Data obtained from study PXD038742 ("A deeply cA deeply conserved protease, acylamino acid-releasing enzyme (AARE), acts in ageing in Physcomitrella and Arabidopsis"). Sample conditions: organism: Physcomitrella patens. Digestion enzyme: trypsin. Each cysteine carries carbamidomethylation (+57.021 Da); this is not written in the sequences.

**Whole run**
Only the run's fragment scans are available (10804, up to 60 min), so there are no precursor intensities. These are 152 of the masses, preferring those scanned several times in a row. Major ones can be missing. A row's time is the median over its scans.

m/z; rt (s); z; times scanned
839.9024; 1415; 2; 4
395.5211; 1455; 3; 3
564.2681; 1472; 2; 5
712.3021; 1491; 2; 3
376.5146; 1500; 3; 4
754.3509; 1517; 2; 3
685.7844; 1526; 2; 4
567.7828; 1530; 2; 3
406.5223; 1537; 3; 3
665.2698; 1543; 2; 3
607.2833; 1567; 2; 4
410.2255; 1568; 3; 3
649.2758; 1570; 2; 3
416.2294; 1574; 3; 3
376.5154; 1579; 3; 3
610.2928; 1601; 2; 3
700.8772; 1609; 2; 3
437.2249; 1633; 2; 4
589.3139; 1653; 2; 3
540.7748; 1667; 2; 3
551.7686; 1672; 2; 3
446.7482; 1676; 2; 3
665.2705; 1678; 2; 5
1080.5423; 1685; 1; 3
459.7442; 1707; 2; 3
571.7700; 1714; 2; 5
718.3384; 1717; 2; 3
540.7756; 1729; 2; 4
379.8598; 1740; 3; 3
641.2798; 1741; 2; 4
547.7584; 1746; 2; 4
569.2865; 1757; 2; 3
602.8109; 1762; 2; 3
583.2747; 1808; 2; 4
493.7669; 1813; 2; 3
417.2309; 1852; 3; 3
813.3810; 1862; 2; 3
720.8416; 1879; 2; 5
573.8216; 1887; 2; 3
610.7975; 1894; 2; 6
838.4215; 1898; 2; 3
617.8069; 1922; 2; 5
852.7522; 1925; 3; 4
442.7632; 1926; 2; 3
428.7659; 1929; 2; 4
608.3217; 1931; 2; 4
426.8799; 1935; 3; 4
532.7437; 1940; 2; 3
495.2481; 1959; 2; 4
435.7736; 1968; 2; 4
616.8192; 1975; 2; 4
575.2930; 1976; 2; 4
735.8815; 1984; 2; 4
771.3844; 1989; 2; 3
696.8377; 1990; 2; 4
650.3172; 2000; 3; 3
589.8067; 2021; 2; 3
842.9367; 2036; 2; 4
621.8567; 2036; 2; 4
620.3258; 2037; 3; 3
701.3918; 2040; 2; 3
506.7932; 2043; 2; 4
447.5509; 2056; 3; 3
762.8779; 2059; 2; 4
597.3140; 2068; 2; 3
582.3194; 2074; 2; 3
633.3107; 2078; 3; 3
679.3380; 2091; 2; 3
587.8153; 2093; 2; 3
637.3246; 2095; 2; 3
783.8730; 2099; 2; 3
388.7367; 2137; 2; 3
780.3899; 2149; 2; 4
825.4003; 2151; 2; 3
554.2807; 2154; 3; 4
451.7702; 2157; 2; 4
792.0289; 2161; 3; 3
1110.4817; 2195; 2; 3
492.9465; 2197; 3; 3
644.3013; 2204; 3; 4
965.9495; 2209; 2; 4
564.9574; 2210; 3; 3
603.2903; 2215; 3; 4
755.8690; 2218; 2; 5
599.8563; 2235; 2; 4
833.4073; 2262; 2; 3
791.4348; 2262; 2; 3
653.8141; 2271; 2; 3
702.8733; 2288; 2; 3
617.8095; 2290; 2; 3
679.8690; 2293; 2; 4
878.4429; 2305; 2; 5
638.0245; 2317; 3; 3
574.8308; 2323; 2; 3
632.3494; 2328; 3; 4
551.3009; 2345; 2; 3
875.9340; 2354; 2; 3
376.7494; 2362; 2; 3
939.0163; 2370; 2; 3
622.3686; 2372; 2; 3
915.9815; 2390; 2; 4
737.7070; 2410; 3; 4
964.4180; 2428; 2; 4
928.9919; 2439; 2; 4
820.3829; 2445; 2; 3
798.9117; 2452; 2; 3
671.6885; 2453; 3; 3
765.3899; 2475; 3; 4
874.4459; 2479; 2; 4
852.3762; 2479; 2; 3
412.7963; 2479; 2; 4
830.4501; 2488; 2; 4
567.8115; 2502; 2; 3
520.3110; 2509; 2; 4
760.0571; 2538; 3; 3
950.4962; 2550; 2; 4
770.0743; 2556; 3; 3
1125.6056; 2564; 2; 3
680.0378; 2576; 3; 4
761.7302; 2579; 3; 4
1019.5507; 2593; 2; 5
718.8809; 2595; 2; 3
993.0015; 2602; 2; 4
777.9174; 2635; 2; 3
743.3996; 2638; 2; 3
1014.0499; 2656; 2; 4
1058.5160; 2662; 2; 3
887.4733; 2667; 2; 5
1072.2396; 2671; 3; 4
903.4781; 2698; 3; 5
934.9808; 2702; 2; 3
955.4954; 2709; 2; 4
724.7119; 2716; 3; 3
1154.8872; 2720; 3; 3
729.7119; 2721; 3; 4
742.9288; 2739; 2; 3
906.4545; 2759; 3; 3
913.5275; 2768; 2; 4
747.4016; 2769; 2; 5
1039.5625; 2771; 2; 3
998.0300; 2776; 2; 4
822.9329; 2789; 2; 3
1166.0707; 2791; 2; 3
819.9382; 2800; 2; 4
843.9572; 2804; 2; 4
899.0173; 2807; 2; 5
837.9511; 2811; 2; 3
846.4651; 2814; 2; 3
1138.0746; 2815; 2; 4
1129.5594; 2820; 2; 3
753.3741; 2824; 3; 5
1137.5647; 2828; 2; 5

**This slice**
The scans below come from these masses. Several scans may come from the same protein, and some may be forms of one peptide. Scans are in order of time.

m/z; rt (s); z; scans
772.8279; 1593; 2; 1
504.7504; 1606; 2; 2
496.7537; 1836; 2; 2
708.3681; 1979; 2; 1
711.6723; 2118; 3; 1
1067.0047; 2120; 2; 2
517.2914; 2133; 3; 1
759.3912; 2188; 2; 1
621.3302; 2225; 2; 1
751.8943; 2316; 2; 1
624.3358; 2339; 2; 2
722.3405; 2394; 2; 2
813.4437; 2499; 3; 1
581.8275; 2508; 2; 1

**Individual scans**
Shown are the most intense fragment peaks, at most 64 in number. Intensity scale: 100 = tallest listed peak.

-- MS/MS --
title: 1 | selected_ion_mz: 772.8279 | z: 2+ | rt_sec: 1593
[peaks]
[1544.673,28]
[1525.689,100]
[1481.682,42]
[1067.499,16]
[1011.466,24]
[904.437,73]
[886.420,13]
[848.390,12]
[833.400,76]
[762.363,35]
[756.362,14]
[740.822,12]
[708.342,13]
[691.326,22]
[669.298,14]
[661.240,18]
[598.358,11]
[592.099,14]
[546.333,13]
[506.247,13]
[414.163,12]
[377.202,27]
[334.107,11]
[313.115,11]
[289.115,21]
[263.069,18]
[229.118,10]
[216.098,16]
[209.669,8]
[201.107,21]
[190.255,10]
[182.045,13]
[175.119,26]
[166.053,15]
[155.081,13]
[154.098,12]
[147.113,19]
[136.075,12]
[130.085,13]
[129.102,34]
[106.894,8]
Peak identities: y1 +K 147.113 | y3 +TE 377.202 | y4 +E 506.247 | y6 +NA 691.326 | y7 +A 762.363 | y8 +A 833.400 | y9 +A 904.437 | y10 +Y 1067.499 | b3 +SGA 216.098 | y1-H2O 129.102 | y1-NH3 130.085 | y9-H2O 886.420 | b4-H2O 313.115 | b5-CH4SO 414.163 | internal ADM[+15.9949] 334.107 | imm Y 136.075
Candidate: SGADM[+15.9949]YAAANAETEK, 99%

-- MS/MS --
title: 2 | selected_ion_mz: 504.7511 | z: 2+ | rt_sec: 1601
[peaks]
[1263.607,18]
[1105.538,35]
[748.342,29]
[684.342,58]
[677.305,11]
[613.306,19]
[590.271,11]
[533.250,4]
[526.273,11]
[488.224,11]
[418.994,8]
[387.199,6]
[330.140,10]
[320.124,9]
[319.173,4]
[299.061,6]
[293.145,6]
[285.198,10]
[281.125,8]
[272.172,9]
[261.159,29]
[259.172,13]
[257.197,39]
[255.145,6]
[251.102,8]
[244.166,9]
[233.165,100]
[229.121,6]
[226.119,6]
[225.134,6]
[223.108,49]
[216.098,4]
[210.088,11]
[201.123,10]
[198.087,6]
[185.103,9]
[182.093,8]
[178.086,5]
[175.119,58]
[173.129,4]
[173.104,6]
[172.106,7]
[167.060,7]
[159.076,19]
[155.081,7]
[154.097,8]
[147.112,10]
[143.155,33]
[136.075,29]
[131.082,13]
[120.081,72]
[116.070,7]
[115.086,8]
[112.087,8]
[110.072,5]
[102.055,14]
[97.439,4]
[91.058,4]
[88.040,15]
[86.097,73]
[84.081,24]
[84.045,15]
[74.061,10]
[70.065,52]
Peak identities: y1 +R 175.119 | y2 +P 272.172 | y5 +GGM[+15.9949] 533.250 | y6 +G 590.271 | y7 +S 677.305 | y8 +A 748.342 | b2 +FI 261.159 | y2-NH3 255.145 | y6-CH4SO 526.273 | y7-CH4SO 613.306 | y8-CH4SO 684.342 | a2 233.165 | internal AS-CO 131.082 | internal AS 159.076 | internal ASG-H2O 198.087 | internal ASG 216.098 | imm P 70.065 | imm L/I 86.097 | imm R-NH3 112.087 | imm F 120.081
Candidate: FIASGGGM[+15.9949]PR, 99%

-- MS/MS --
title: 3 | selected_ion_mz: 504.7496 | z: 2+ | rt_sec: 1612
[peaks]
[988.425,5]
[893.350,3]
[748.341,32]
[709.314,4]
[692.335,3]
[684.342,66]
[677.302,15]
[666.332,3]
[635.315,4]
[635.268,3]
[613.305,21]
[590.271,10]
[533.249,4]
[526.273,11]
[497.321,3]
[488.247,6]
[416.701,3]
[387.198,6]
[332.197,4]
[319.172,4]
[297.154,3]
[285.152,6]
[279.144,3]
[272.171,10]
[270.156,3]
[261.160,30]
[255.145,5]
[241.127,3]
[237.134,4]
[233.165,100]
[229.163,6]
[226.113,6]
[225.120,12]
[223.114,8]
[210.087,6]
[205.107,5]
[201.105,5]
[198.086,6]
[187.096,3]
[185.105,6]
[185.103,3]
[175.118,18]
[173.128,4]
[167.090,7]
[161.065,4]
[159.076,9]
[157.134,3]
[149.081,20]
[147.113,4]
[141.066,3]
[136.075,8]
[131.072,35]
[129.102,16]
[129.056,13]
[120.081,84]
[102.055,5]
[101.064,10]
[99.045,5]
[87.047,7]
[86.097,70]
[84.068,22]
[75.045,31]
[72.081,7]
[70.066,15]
The same precursor as scan 2 and at about the same time. Recurring here: scan 2's b2, y1, y2, y5, y6, y7 and y8.
Peak identities: y1 +R 175.118 | y2 +P 272.171 | y5 +GGM[+15.9949] 533.249 | y6 +G 590.271 | y7 +S 677.302 | y8 +A 748.341 | b2 +FI 261.160 | b3 +A 332.197 | y2-NH3 255.145 | y6-CH4SO 526.273 | y7-CH4SO 613.305 | y8-CH4SO 684.342 | a2 233.165 | internal AS-H2O 141.066 | internal AS 159.076 | imm P 70.066 | imm L/I 86.097 | imm F 120.081
Candidate: FIASGGGM[+15.9949]PR, 99%

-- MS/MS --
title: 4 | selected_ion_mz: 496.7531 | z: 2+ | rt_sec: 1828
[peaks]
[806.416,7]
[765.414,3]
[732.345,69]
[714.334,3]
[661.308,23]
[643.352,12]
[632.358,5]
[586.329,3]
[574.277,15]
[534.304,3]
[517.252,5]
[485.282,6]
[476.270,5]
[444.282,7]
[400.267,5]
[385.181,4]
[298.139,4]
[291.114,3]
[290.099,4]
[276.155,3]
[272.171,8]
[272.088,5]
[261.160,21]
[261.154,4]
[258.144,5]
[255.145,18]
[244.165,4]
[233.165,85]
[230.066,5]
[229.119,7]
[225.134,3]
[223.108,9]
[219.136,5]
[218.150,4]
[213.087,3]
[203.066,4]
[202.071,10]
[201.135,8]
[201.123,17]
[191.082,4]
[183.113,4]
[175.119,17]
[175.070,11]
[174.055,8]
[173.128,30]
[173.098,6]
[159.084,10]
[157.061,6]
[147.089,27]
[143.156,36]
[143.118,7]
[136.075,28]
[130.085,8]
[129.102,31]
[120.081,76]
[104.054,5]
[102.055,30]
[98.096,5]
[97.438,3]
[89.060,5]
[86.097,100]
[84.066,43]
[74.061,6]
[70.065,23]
Against scan 3, this peptide measures about 15.99 Da lighter. The peaks in common include scan 3's b2, y1 and y2. Shifted by that mass: scan 3's y5 to 517.252, y6 to 574.277, y7 to 661.308, y8 to 732.345.
Peak identities: y1 +R 175.119 | y2 +P 272.171 | y5 +GGM 517.252 | y6 +G 574.277 | y7 +S 661.308 | y8 +A 732.345 | b2 +FI 261.160 | y2-NH3 255.145 | y8-H2O 714.334 | a2 233.165 | imm P 70.065 | imm L/I 86.097 | imm M 104.054 | imm F 120.081
Candidate: FIASGGGMPR, 99%

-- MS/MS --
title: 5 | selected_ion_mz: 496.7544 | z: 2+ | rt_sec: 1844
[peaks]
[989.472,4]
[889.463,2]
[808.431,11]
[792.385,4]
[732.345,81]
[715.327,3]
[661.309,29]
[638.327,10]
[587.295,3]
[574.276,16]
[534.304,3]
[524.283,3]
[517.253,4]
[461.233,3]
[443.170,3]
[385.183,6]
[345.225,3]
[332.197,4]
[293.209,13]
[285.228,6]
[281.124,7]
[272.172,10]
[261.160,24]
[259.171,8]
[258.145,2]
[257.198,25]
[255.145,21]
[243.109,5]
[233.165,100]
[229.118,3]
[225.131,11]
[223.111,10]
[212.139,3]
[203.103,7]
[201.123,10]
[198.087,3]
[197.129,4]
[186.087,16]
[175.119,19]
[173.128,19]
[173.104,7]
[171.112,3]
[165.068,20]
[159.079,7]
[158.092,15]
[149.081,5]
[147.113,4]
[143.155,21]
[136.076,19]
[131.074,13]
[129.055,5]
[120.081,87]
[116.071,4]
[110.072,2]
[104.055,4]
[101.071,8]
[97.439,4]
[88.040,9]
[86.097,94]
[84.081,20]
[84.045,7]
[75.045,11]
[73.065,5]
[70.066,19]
Same precursor as scan 4 and at about the same time. The peaks in common include that scan's b2, y1, y2, y5, y6, y7 and y8.
Peak identities: y1 +R 175.119 | y2 +P 272.172 | y5 +GGM 517.253 | y6 +G 574.276 | y7 +S 661.309 | y8 +A 732.345 | b2 +FI 261.160 | b3 +A 332.197 | y1-NH3 158.092 | y2-NH3 255.145 | a2 233.165 | imm P 70.066 | imm L/I 86.097 | imm M 104.055 | imm F 120.081
Candidate: FIASGGGMPR, 99%
Another precursor seems to contribute: NAGINTTFR, charge 2, m/z 497.26; its peaks: b2 186.087 | b3 243.109 | y4 524.283 | y5 638.327 | y7 808.431

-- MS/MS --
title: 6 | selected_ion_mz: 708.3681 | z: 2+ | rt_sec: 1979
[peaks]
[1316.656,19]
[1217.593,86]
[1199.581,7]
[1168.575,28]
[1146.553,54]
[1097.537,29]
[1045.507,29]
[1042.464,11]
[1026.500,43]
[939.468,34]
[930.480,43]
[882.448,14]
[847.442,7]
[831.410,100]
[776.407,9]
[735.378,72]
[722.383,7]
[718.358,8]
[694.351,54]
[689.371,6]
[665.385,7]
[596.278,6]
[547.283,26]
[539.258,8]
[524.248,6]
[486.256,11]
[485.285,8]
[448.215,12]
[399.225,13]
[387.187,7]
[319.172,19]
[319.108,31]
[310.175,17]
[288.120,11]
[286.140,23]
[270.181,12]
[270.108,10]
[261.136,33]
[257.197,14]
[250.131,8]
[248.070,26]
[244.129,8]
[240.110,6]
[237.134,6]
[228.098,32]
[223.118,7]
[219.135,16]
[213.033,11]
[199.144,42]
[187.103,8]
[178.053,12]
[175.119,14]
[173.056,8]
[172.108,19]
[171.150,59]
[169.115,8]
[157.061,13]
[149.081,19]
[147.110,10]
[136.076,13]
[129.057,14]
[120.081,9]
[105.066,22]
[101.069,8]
Peak identities: y1 +R 175.119 | y3 +GS 319.172 | y4 +E 448.215 | y5 +V 547.283 | y6 +F 694.351 | y7 +H 831.410 | y8 +V 930.480 | y9 +D 1045.507 | y10 +T 1146.553 | y11 +A 1217.593 | y12 +V 1316.656 | b2 +VV 199.144 | b3 +A 270.181 | b5 +TD 486.256 | b7 +VH 722.383 | y11-H2O 1199.581 | a2 171.150 | internal VH 237.134 | internal ATD-H2O 270.108 | internal VEG 286.140 | internal ATD 288.120 | internal VATD 387.187 | imm F 120.081
Candidate: VVATDVHFVEGSR, 99%

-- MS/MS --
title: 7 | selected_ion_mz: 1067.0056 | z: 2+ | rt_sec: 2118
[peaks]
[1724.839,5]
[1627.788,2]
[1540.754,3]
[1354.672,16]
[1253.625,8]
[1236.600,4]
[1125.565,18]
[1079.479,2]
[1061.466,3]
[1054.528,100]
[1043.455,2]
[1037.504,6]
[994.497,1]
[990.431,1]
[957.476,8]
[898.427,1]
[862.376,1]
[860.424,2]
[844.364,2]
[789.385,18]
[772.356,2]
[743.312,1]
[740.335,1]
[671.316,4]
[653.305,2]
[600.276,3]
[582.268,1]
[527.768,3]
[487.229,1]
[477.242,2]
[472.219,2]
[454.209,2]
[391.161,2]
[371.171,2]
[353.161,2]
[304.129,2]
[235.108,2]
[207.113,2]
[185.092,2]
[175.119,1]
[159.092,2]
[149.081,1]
Peak identities: y1 +R 175.119 | y4 +SQS 477.242 | y7 +PSQ 789.385 | y8 +A 860.424 | y9 +P 957.476 | y10 +P 1054.528 | y10^2 527.768 | y11 +A 1125.565 | y12 +Q 1253.625 | y13 +T 1354.672 | y14 +W 1540.754 | y15 +S 1627.788 | y16 +P 1724.839 | b2 +SF 235.108 | b10 1079.479 | y7-NH3 772.356 | y10-NH3 1037.504 | y12-NH3 1236.600 | b3-H2O 304.129 | b4-H2O 391.161 | b8-H2O 862.376 | b9-H2O 990.431 | b10-H2O 1061.466 | a2 207.113 | internal SP 185.092 | internal PSW-H2O 353.161 | internal PSW 371.171 | internal PSWT 472.219 | internal WTQA 487.229 | internal PSWTQ 600.276 | internal PSWTQA 671.316 | imm W 159.092
Candidate: SFSSPSWTQAPPAPSQSQSR, 99%

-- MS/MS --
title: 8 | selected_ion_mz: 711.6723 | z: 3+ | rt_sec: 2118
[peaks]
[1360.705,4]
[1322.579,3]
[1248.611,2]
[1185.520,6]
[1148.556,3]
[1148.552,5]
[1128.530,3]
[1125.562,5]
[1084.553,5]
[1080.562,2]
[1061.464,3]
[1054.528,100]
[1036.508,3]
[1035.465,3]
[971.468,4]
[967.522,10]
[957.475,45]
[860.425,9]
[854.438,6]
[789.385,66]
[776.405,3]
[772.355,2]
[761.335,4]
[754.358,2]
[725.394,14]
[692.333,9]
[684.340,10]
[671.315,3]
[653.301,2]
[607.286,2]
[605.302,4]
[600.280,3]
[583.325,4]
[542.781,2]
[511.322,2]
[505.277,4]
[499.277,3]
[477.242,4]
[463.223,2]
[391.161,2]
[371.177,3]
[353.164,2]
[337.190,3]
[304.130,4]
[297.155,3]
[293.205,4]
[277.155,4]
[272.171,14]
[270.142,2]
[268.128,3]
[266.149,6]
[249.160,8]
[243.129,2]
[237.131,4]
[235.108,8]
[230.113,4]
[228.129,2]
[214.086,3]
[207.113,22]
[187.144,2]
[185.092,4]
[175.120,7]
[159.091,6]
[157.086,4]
Same neutral mass as scan 7, in a different charge state and at about the same time. Shared peaks include scan 7's b2, y1, y4, y7, y8, y9, y10 and y11.
Peak identities: y1 +R 175.120 | y4 +SQS 477.242 | y5 +Q 605.302 | y6 +S 692.333 | y7 +P 789.385 | y8 +A 860.425 | y9 +P 957.475 | y10 +P 1054.528 | y11 +A 1125.562 | b2 +SF 235.108 | y7-NH3 772.355 | y10-H2O 1036.508 | b3-H2O 304.130 | b4-H2O 391.161 | b10-H2O 1061.464 | a2 207.113 | internal SP 185.092 | internal TQ 230.113 | internal APP 266.149 | internal QAP 297.155 | internal APPA 337.190 | internal PSWTQ 600.280 | internal PSWTQA 671.315 | imm W 159.091
Candidate: SFSSPSWTQAPPAPSQSQSR, 99%

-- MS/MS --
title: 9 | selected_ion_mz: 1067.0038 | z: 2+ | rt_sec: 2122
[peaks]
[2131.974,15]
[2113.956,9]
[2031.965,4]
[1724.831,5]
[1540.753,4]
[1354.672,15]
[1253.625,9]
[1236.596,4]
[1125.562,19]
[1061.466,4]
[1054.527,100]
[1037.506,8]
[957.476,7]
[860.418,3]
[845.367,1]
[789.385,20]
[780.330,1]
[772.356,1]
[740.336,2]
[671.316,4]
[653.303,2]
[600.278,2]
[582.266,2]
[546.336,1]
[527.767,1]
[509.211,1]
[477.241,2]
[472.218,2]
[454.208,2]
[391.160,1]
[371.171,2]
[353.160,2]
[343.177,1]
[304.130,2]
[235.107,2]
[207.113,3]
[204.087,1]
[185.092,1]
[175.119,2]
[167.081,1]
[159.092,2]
Same neutral mass as scan 8, in a different charge state and at about the same time. The peaks in common include that scan's b2, y1, y4, y7, y8, y9, y10 and y11.
Peak identities: y1 +R 175.119 | y4 +SQS 477.241 | y7 +PSQ 789.385 | y8 +A 860.418 | y9 +P 957.476 | y10 +P 1054.527 | y10^2 527.767 | y11 +A 1125.562 | y12 +Q 1253.625 | y13 +T 1354.672 | y14 +W 1540.753 | y16 +PS 1724.831 | b2 +SF 235.107 | y7-NH3 772.356 | y10-NH3 1037.506 | y12-NH3 1236.596 | b3-H2O 304.130 | b4-H2O 391.160 | b10-H2O 1061.466 | a2 207.113 | internal SP-H2O 167.081 | internal SP 185.092 | internal PSW-H2O 353.160 | internal PSW 371.171 | internal PSWT 472.218 | internal PSWTQ 600.278 | internal PSWTQA 671.316 | imm W 159.092
Candidate: SFSSPSWTQAPPAPSQSQSR, 99%

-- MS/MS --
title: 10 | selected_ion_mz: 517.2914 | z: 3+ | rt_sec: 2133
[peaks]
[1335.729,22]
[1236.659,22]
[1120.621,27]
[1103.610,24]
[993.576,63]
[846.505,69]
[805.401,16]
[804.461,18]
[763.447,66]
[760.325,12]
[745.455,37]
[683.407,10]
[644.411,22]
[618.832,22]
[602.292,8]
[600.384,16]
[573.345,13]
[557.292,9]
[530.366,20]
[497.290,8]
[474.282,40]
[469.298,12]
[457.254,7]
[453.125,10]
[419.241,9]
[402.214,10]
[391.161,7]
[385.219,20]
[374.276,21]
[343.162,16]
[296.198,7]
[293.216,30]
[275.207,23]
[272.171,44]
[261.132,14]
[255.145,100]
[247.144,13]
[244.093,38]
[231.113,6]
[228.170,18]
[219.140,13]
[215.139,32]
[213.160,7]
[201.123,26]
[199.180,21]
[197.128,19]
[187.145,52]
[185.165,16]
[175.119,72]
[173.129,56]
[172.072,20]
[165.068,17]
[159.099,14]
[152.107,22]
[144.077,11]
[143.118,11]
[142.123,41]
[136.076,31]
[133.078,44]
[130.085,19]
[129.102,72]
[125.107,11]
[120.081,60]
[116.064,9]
Peak identities: y2 +KK 275.207 | y3 +V 374.276 | y5 +GV 530.366 | y6 +N 644.411 | y7 +T 745.455 | y8 +T 846.505 | y9 +F 993.576 | y9^2 497.290 | y11 +DQ 1236.659 | y11^2 618.832 | y12 +V 1335.729 | b2 +LT 215.139 | b5 +VDQ 557.292 | b7 +FT 805.401 | y1-H2O 129.102 | y1-NH3 130.085 | y10-H2O 1103.610 | b2-H2O 197.128 | b3-H2O 296.198 | a2 187.145 | internal VDQ 343.162 | internal DQF 391.161 | imm F 120.081
Candidate: LTVDQFTTNGVVKK, 99%

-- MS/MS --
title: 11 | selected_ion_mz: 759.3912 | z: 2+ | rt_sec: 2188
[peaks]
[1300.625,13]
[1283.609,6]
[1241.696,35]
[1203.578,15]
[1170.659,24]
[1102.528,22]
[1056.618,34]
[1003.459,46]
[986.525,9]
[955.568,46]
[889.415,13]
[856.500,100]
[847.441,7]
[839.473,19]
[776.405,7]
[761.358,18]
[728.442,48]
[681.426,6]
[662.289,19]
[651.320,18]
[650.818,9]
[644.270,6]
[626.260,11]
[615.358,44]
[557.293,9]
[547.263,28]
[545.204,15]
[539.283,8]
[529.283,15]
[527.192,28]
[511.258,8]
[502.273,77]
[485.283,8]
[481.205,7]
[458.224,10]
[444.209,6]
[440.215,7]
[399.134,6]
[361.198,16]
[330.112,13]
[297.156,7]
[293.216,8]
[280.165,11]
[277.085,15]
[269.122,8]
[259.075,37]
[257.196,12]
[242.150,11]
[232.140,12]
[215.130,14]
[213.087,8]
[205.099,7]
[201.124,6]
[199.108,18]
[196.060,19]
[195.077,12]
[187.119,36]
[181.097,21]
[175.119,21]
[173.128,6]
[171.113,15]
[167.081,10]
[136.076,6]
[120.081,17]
Peak identities: y1 +R 175.119 | y2 +G 232.140 | y5 +GNV 502.273 | y6 +I 615.358 | y7 +L 728.442 | y8 +Q 856.500 | y9 +V 955.568 | y10 +T 1056.618 | y11 +N 1170.659 | y12 +A 1241.696 | b2 +EM[+15.9949] 277.085 | y8-NH3 839.473 | b2-CH4SO 213.087 | b2-H2O 259.075 | b3-H2O 330.112 | b5-H2O 545.204 | b6-H2O 644.270 | internal IG 171.113 | internal TV-CO 173.128 | internal TV 201.124 | internal QL 242.150
Candidate: EM[+15.9949]ANTVQLIGNVGR, 99%

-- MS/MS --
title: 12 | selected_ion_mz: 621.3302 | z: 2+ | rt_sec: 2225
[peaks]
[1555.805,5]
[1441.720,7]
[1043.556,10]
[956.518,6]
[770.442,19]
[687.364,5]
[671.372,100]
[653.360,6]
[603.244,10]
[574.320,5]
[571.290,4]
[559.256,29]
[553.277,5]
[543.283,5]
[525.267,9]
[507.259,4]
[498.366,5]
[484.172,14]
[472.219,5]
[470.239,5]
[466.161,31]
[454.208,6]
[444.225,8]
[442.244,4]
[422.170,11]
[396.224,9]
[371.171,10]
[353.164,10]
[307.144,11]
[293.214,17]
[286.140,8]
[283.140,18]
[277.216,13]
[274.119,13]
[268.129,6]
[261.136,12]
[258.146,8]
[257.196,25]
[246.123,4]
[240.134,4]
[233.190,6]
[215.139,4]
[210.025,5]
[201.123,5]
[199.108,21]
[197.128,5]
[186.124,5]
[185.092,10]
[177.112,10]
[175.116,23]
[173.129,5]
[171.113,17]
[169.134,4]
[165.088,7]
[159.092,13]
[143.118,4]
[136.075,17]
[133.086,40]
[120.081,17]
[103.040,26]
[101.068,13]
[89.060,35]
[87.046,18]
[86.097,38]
Peak identities: y5 574.320 | y6 +P 671.372 | y7 +V 770.442 | y8 +W 956.518 | y9 +S 1043.556 | b2 +TP 199.108 | b3 +S 286.140 | b4 +W 472.219 | b5 +V 571.290 | y6-H2O 653.360 | b3-H2O 268.129 | b4-H2O 454.208 | b5-H2O 553.277 | a2 171.113 | a3 258.146 | a4 444.225 | internal PGQ 283.140 | internal PSW 371.171 | internal PGQL 396.224 | internal PSWV 470.239 | internal PGQLE 525.267 | imm L/I 86.097 | imm W 159.092
Candidate: TPSWVPGQLEK, 99%

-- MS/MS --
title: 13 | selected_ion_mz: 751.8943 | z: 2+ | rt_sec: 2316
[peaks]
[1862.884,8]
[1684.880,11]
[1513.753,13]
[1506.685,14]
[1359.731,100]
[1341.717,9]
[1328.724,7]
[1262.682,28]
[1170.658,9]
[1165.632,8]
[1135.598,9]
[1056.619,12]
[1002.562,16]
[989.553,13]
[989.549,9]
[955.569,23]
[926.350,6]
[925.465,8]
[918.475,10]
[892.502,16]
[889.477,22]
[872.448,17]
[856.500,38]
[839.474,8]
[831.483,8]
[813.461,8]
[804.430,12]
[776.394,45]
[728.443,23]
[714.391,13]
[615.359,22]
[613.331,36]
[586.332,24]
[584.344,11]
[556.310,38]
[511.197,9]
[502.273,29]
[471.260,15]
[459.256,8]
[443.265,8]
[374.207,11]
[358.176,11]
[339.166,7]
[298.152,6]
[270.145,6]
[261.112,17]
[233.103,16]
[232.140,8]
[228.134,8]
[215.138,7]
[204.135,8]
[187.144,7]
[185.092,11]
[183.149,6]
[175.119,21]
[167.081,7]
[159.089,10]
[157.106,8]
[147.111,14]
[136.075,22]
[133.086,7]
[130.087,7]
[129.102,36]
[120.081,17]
Peak identities: y1 +R 175.119 | y2 +G 232.140 | y5 +GNV 502.273 | y6 +I 615.359 | y7 +L 728.443 | y8 +Q 856.500 | y9 +V 955.569 | y10 +T 1056.619 | y11 +N 1170.658 | y8-NH3 839.474
Candidate: EMANTVQLIGNVGR picked at isotope +1, 99%

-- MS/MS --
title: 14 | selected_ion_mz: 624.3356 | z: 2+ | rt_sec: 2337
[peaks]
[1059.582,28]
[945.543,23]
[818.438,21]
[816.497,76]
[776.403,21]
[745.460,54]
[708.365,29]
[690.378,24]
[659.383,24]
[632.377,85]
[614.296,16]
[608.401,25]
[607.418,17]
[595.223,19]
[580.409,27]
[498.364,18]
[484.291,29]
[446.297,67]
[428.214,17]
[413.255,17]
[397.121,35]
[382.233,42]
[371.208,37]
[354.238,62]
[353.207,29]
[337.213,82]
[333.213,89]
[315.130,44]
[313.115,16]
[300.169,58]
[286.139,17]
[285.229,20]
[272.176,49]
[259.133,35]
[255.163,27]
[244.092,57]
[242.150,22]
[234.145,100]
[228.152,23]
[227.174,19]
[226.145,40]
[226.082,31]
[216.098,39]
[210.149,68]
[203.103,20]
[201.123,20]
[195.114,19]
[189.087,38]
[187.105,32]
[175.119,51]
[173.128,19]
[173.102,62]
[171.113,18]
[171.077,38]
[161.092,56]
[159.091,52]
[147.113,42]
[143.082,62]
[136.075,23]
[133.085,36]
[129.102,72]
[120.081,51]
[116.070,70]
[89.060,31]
Peak identities: y1 +K 147.113 | y2 +S 234.145 | y3 +V 333.213 | y4 +I 446.297 | y5 +W 632.377 | y6 +L 745.460 | y7 +A 816.497 | y8 +E 945.543 | y9 +N 1059.582 | b2 +ST 189.087 | y1-H2O 129.102 | b2-H2O 171.077 | a2 161.092 | internal NEA 315.130 | internal ALW 371.208 | internal LWI 413.255 | internal NEAL 428.214 | internal ALWI 484.291 | imm W 159.091
Candidate: STNEALWIVSK, 99%

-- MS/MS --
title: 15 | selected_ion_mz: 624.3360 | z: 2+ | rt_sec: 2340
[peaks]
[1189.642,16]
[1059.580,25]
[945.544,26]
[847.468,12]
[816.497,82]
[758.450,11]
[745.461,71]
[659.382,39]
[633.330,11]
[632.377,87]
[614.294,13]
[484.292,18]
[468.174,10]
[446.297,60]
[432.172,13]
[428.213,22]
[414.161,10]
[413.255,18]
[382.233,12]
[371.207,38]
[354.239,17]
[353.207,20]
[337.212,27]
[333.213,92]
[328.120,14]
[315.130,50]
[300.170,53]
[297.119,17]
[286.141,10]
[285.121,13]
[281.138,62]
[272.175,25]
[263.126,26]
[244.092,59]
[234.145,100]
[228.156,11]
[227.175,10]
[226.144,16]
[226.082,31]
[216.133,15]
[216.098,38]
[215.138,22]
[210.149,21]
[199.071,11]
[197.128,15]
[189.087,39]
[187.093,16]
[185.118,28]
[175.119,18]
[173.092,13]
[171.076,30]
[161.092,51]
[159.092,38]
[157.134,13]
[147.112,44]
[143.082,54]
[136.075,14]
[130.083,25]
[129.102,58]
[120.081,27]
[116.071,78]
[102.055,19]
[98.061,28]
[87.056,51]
The same precursor as scan 14 and at about the same time. Recurring here: scan 14's y2, y3, y4, y5, y6, y7, y8 and y9.
Peak identities: y1 +K 147.112 | y2 +S 234.145 | y3 +V 333.213 | y4 +I 446.297 | y5 +W 632.377 | y6 +L 745.461 | y7 +A 816.497 | y8 +E 945.544 | y9 +N 1059.580 | b2 +ST 189.087 | b4 +NE 432.172 | y1-H2O 129.102 | y2-H2O 216.133 | b2-H2O 171.076 | b3-H2O 285.121 | b4-H2O 414.161 | a2 161.092 | internal NEA-H2O 297.119 | internal NEA 315.130 | internal ALW 371.207 | internal LWI 413.255 | internal NEAL 428.213 | internal ALWI 484.292 | imm N 87.056 | imm E 102.055 | imm W 159.092
Candidate: STNEALWIVSK, 99%

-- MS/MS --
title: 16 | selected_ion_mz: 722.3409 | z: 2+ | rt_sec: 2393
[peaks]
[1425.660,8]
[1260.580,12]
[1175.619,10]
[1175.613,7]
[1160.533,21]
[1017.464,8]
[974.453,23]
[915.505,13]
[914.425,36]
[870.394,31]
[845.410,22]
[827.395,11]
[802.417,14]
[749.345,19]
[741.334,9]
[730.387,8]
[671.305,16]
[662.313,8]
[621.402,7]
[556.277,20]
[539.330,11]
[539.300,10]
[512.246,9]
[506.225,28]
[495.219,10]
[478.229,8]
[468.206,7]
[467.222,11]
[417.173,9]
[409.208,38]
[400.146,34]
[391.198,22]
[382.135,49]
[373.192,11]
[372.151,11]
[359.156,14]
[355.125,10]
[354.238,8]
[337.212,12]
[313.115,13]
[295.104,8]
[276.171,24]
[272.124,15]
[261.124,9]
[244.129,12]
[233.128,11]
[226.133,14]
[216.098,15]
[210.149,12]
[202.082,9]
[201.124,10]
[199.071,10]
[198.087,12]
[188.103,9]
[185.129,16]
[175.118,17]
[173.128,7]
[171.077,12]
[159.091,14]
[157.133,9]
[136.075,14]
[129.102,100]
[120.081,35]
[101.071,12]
Peak identities: y3 +KDF 409.208 | y4 +F 556.277 | y5 +D 671.305 | y7 +GV 827.395 | y8 +S 914.425 | b2 +QS 216.098 | b4 +NS 417.173 | y3-H2O 391.198 | b2-H2O 198.087 | b2-NH3 199.071 | b3-NH3 313.115 | b4-NH3 400.146 | b5-H2O 512.246 | b9-H2O 870.394 | b10-H2O 1017.464 | b12-H2O 1260.580 | a1 101.071 | a2 188.103 | internal SGV 244.129 | internal GVD 272.124 | internal SGVD 359.156 | internal DFKD 506.225 | imm F 120.081
Candidate: QSNSISGVDFKDF, 99%

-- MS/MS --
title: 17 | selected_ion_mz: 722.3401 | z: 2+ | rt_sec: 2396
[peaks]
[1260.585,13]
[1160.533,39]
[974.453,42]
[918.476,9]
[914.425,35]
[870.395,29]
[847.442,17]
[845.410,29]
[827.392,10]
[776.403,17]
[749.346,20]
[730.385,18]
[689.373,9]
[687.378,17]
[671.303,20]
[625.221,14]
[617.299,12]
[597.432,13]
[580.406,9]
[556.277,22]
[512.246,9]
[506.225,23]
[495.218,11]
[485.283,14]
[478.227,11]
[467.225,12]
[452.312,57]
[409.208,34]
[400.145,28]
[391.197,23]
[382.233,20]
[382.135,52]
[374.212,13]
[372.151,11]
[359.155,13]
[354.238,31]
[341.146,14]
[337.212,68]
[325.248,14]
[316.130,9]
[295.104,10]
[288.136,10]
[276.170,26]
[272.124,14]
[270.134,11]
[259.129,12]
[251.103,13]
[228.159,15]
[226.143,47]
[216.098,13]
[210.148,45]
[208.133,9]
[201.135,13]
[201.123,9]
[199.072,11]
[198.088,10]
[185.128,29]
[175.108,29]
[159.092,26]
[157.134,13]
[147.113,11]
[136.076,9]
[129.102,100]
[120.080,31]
Same precursor as scan 16 and at about the same time. Shared peaks include that scan's b2, y3, y4, y5, y7 and y8.
Peak identities: y3 +KDF 409.208 | y4 +F 556.277 | y5 +D 671.303 | y7 +GV 827.392 | y8 +S 914.425 | b2 +QS 216.098 | y3-H2O 391.197 | b2-H2O 198.088 | b2-NH3 199.072 | b4-NH3 400.145 | b5-H2O 512.246 | b9-H2O 870.395 | b12-H2O 1260.585 | internal GVD 272.124 | internal SGVD 359.155 | internal DFKD 506.225 | imm F 120.080
Candidate: QSNSISGVDFKDF, 99%

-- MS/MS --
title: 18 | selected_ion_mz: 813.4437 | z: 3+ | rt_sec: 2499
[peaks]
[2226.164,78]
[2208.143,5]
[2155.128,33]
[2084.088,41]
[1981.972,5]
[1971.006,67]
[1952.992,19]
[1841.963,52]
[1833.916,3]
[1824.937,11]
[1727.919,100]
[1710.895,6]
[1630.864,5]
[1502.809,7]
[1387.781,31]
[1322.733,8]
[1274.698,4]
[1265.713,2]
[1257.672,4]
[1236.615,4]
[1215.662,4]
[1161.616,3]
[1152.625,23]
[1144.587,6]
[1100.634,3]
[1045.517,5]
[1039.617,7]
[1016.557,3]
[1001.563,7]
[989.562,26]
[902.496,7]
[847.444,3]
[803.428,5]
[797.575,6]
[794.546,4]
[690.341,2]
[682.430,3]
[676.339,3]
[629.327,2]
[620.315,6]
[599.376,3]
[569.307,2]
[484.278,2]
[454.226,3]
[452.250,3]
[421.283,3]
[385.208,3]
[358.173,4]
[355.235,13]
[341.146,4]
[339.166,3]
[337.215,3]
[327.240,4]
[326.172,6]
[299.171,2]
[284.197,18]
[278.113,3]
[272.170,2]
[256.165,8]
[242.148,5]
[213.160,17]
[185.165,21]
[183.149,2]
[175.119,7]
Peak identities: y1 +R 175.119 | y5 620.315 | y10 1161.616 | y11 +I 1274.698 | y12 +I 1387.781 | y13 +D 1502.809 | y14 +Q 1630.864 | y15 +P 1727.919 | y16 +N 1841.963 | y17 +E 1971.006 | y18 +I 2084.088 | y19 +A 2155.128 | y20 +A 2226.164 | b2 +VI 213.160 | b3 +A 284.197 | b4 +A 355.235 | y9-NH3 1045.517 | y10-NH3 1144.587 | y11-NH3 1257.672 | y15-NH3 1710.895 | y16-NH3 1824.937 | y17-H2O 1952.992 | y20-H2O 2208.143 | a2 185.165 | a4 327.240 | internal IAA 256.165 | internal ENP 341.146 | internal AAIE 385.208 | internal IENP 454.226
Candidate: VIAAIENPQDIIVQSARPYGQR, 99%
Another precursor seems to contribute: DSPLDVVVINDTGGVK, charge 2, m/z 814.43; its peaks: y7 690.341 | y8 803.428 | y9 902.496 | y10 1001.563 | y11 1100.634 | y12 1215.662

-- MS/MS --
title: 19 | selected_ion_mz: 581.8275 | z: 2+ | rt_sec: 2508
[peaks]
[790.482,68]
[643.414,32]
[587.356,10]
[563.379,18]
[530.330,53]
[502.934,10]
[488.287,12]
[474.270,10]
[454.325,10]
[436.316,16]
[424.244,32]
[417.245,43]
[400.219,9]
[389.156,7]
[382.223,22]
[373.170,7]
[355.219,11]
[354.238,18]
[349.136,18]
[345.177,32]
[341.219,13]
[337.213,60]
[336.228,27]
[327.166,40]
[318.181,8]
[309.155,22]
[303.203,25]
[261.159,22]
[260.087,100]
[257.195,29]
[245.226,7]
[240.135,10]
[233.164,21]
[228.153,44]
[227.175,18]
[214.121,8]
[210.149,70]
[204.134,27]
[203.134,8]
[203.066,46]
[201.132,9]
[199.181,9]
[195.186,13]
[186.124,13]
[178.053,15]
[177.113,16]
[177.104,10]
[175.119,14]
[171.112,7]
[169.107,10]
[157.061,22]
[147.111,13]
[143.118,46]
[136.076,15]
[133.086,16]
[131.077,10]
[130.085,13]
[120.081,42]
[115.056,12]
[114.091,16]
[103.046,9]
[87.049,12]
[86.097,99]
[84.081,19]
Peak identities: y1 +K 147.111 | y2 +G 204.134 | y3 +V 303.203 | y4 +N 417.245 | y5 +I 530.330 | y6 +I 643.414 | y7 +F 790.482 | b2 +SD 203.066 | b3 +G 260.087 | b4 +I 373.170 | y1-NH3 130.085 | y2-H2O 186.124 | y4-NH3 400.219 | a4 345.177 | internal GIF 318.181 | internal IIN 341.219 | internal FIIN 488.287 | imm K-NH3 84.081 | imm L/I 86.097 | imm F 120.081
Candidate: SDGIFIINVGK, 99%

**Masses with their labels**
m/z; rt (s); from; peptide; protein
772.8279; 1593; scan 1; SGADM[+15.9949]YAAANAETEK; Single-stranded DNA-binding protein (A9T9Z2)
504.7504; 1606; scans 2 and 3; FIASGGGM[+15.9949]PR; Single-stranded DNA-binding protein (A9T9Z2)
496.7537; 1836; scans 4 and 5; FIASGGGMPR; Single-stranded DNA-binding protein (A9T9Z2)
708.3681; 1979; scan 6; VVATDVHFVEGSR; Single-stranded DNA-binding protein (A9T9Z2)
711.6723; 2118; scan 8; SFSSPSWTQAPPAPSQSQSR; Single-stranded DNA-binding protein (A9T9Z2)
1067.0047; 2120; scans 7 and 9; SFSSPSWTQAPPAPSQSQSR; Single-stranded DNA-binding protein (A9T9Z2)
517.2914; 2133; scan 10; LTVDQFTTNGVVKK; Single-stranded DNA-binding protein (A9T9Z2)
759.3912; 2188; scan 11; EM[+15.9949]ANTVQLIGNVGR; Single-stranded DNA-binding protein (A9T9Z2)
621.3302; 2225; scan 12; TPSWVPGQLEK; Single-stranded DNA-binding protein (A9T9Z2)
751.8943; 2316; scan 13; EMANTVQLIGNVGR picked at isotope +1; Single-stranded DNA-binding protein (A9T9Z2)
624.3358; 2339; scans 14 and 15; STNEALWIVSK; Single-stranded DNA-binding protein (A9T9Z2)
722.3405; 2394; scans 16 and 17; QSNSISGVDFKDF; Single-stranded DNA-binding protein (A9T9Z2)
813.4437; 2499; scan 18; VIAAIENPQDIIVQSARPYGQR; Small ribosomal subunit protein uS2 (A0A2K1JHY8)
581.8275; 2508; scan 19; SDGIFIINVGK; Small ribosomal subunit protein uS2 (A0A2K1JHY8)

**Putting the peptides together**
- Scans 1, 2, 3, 4, 5, 6, 7, 8, 9, 10, 11, 12, 13, 14, 15, 16 and 17: 9 peptides of Single-stranded DNA-binding protein (LOC112274276, A9T9Z2, Physcomitrium patens). These scans cover residues 111-124, 186-199, 203-215, 227-261, 292-302, 304-314 and 322-344 of its 344 residues.
- Scans 18 and 19: 2 peptides of Small ribosomal subunit protein uS2 (LOC112290941, A0A2K1JHY8, Physcomitrium patens). These scans cover residues 34-44 and 55-76 of its 310 residues.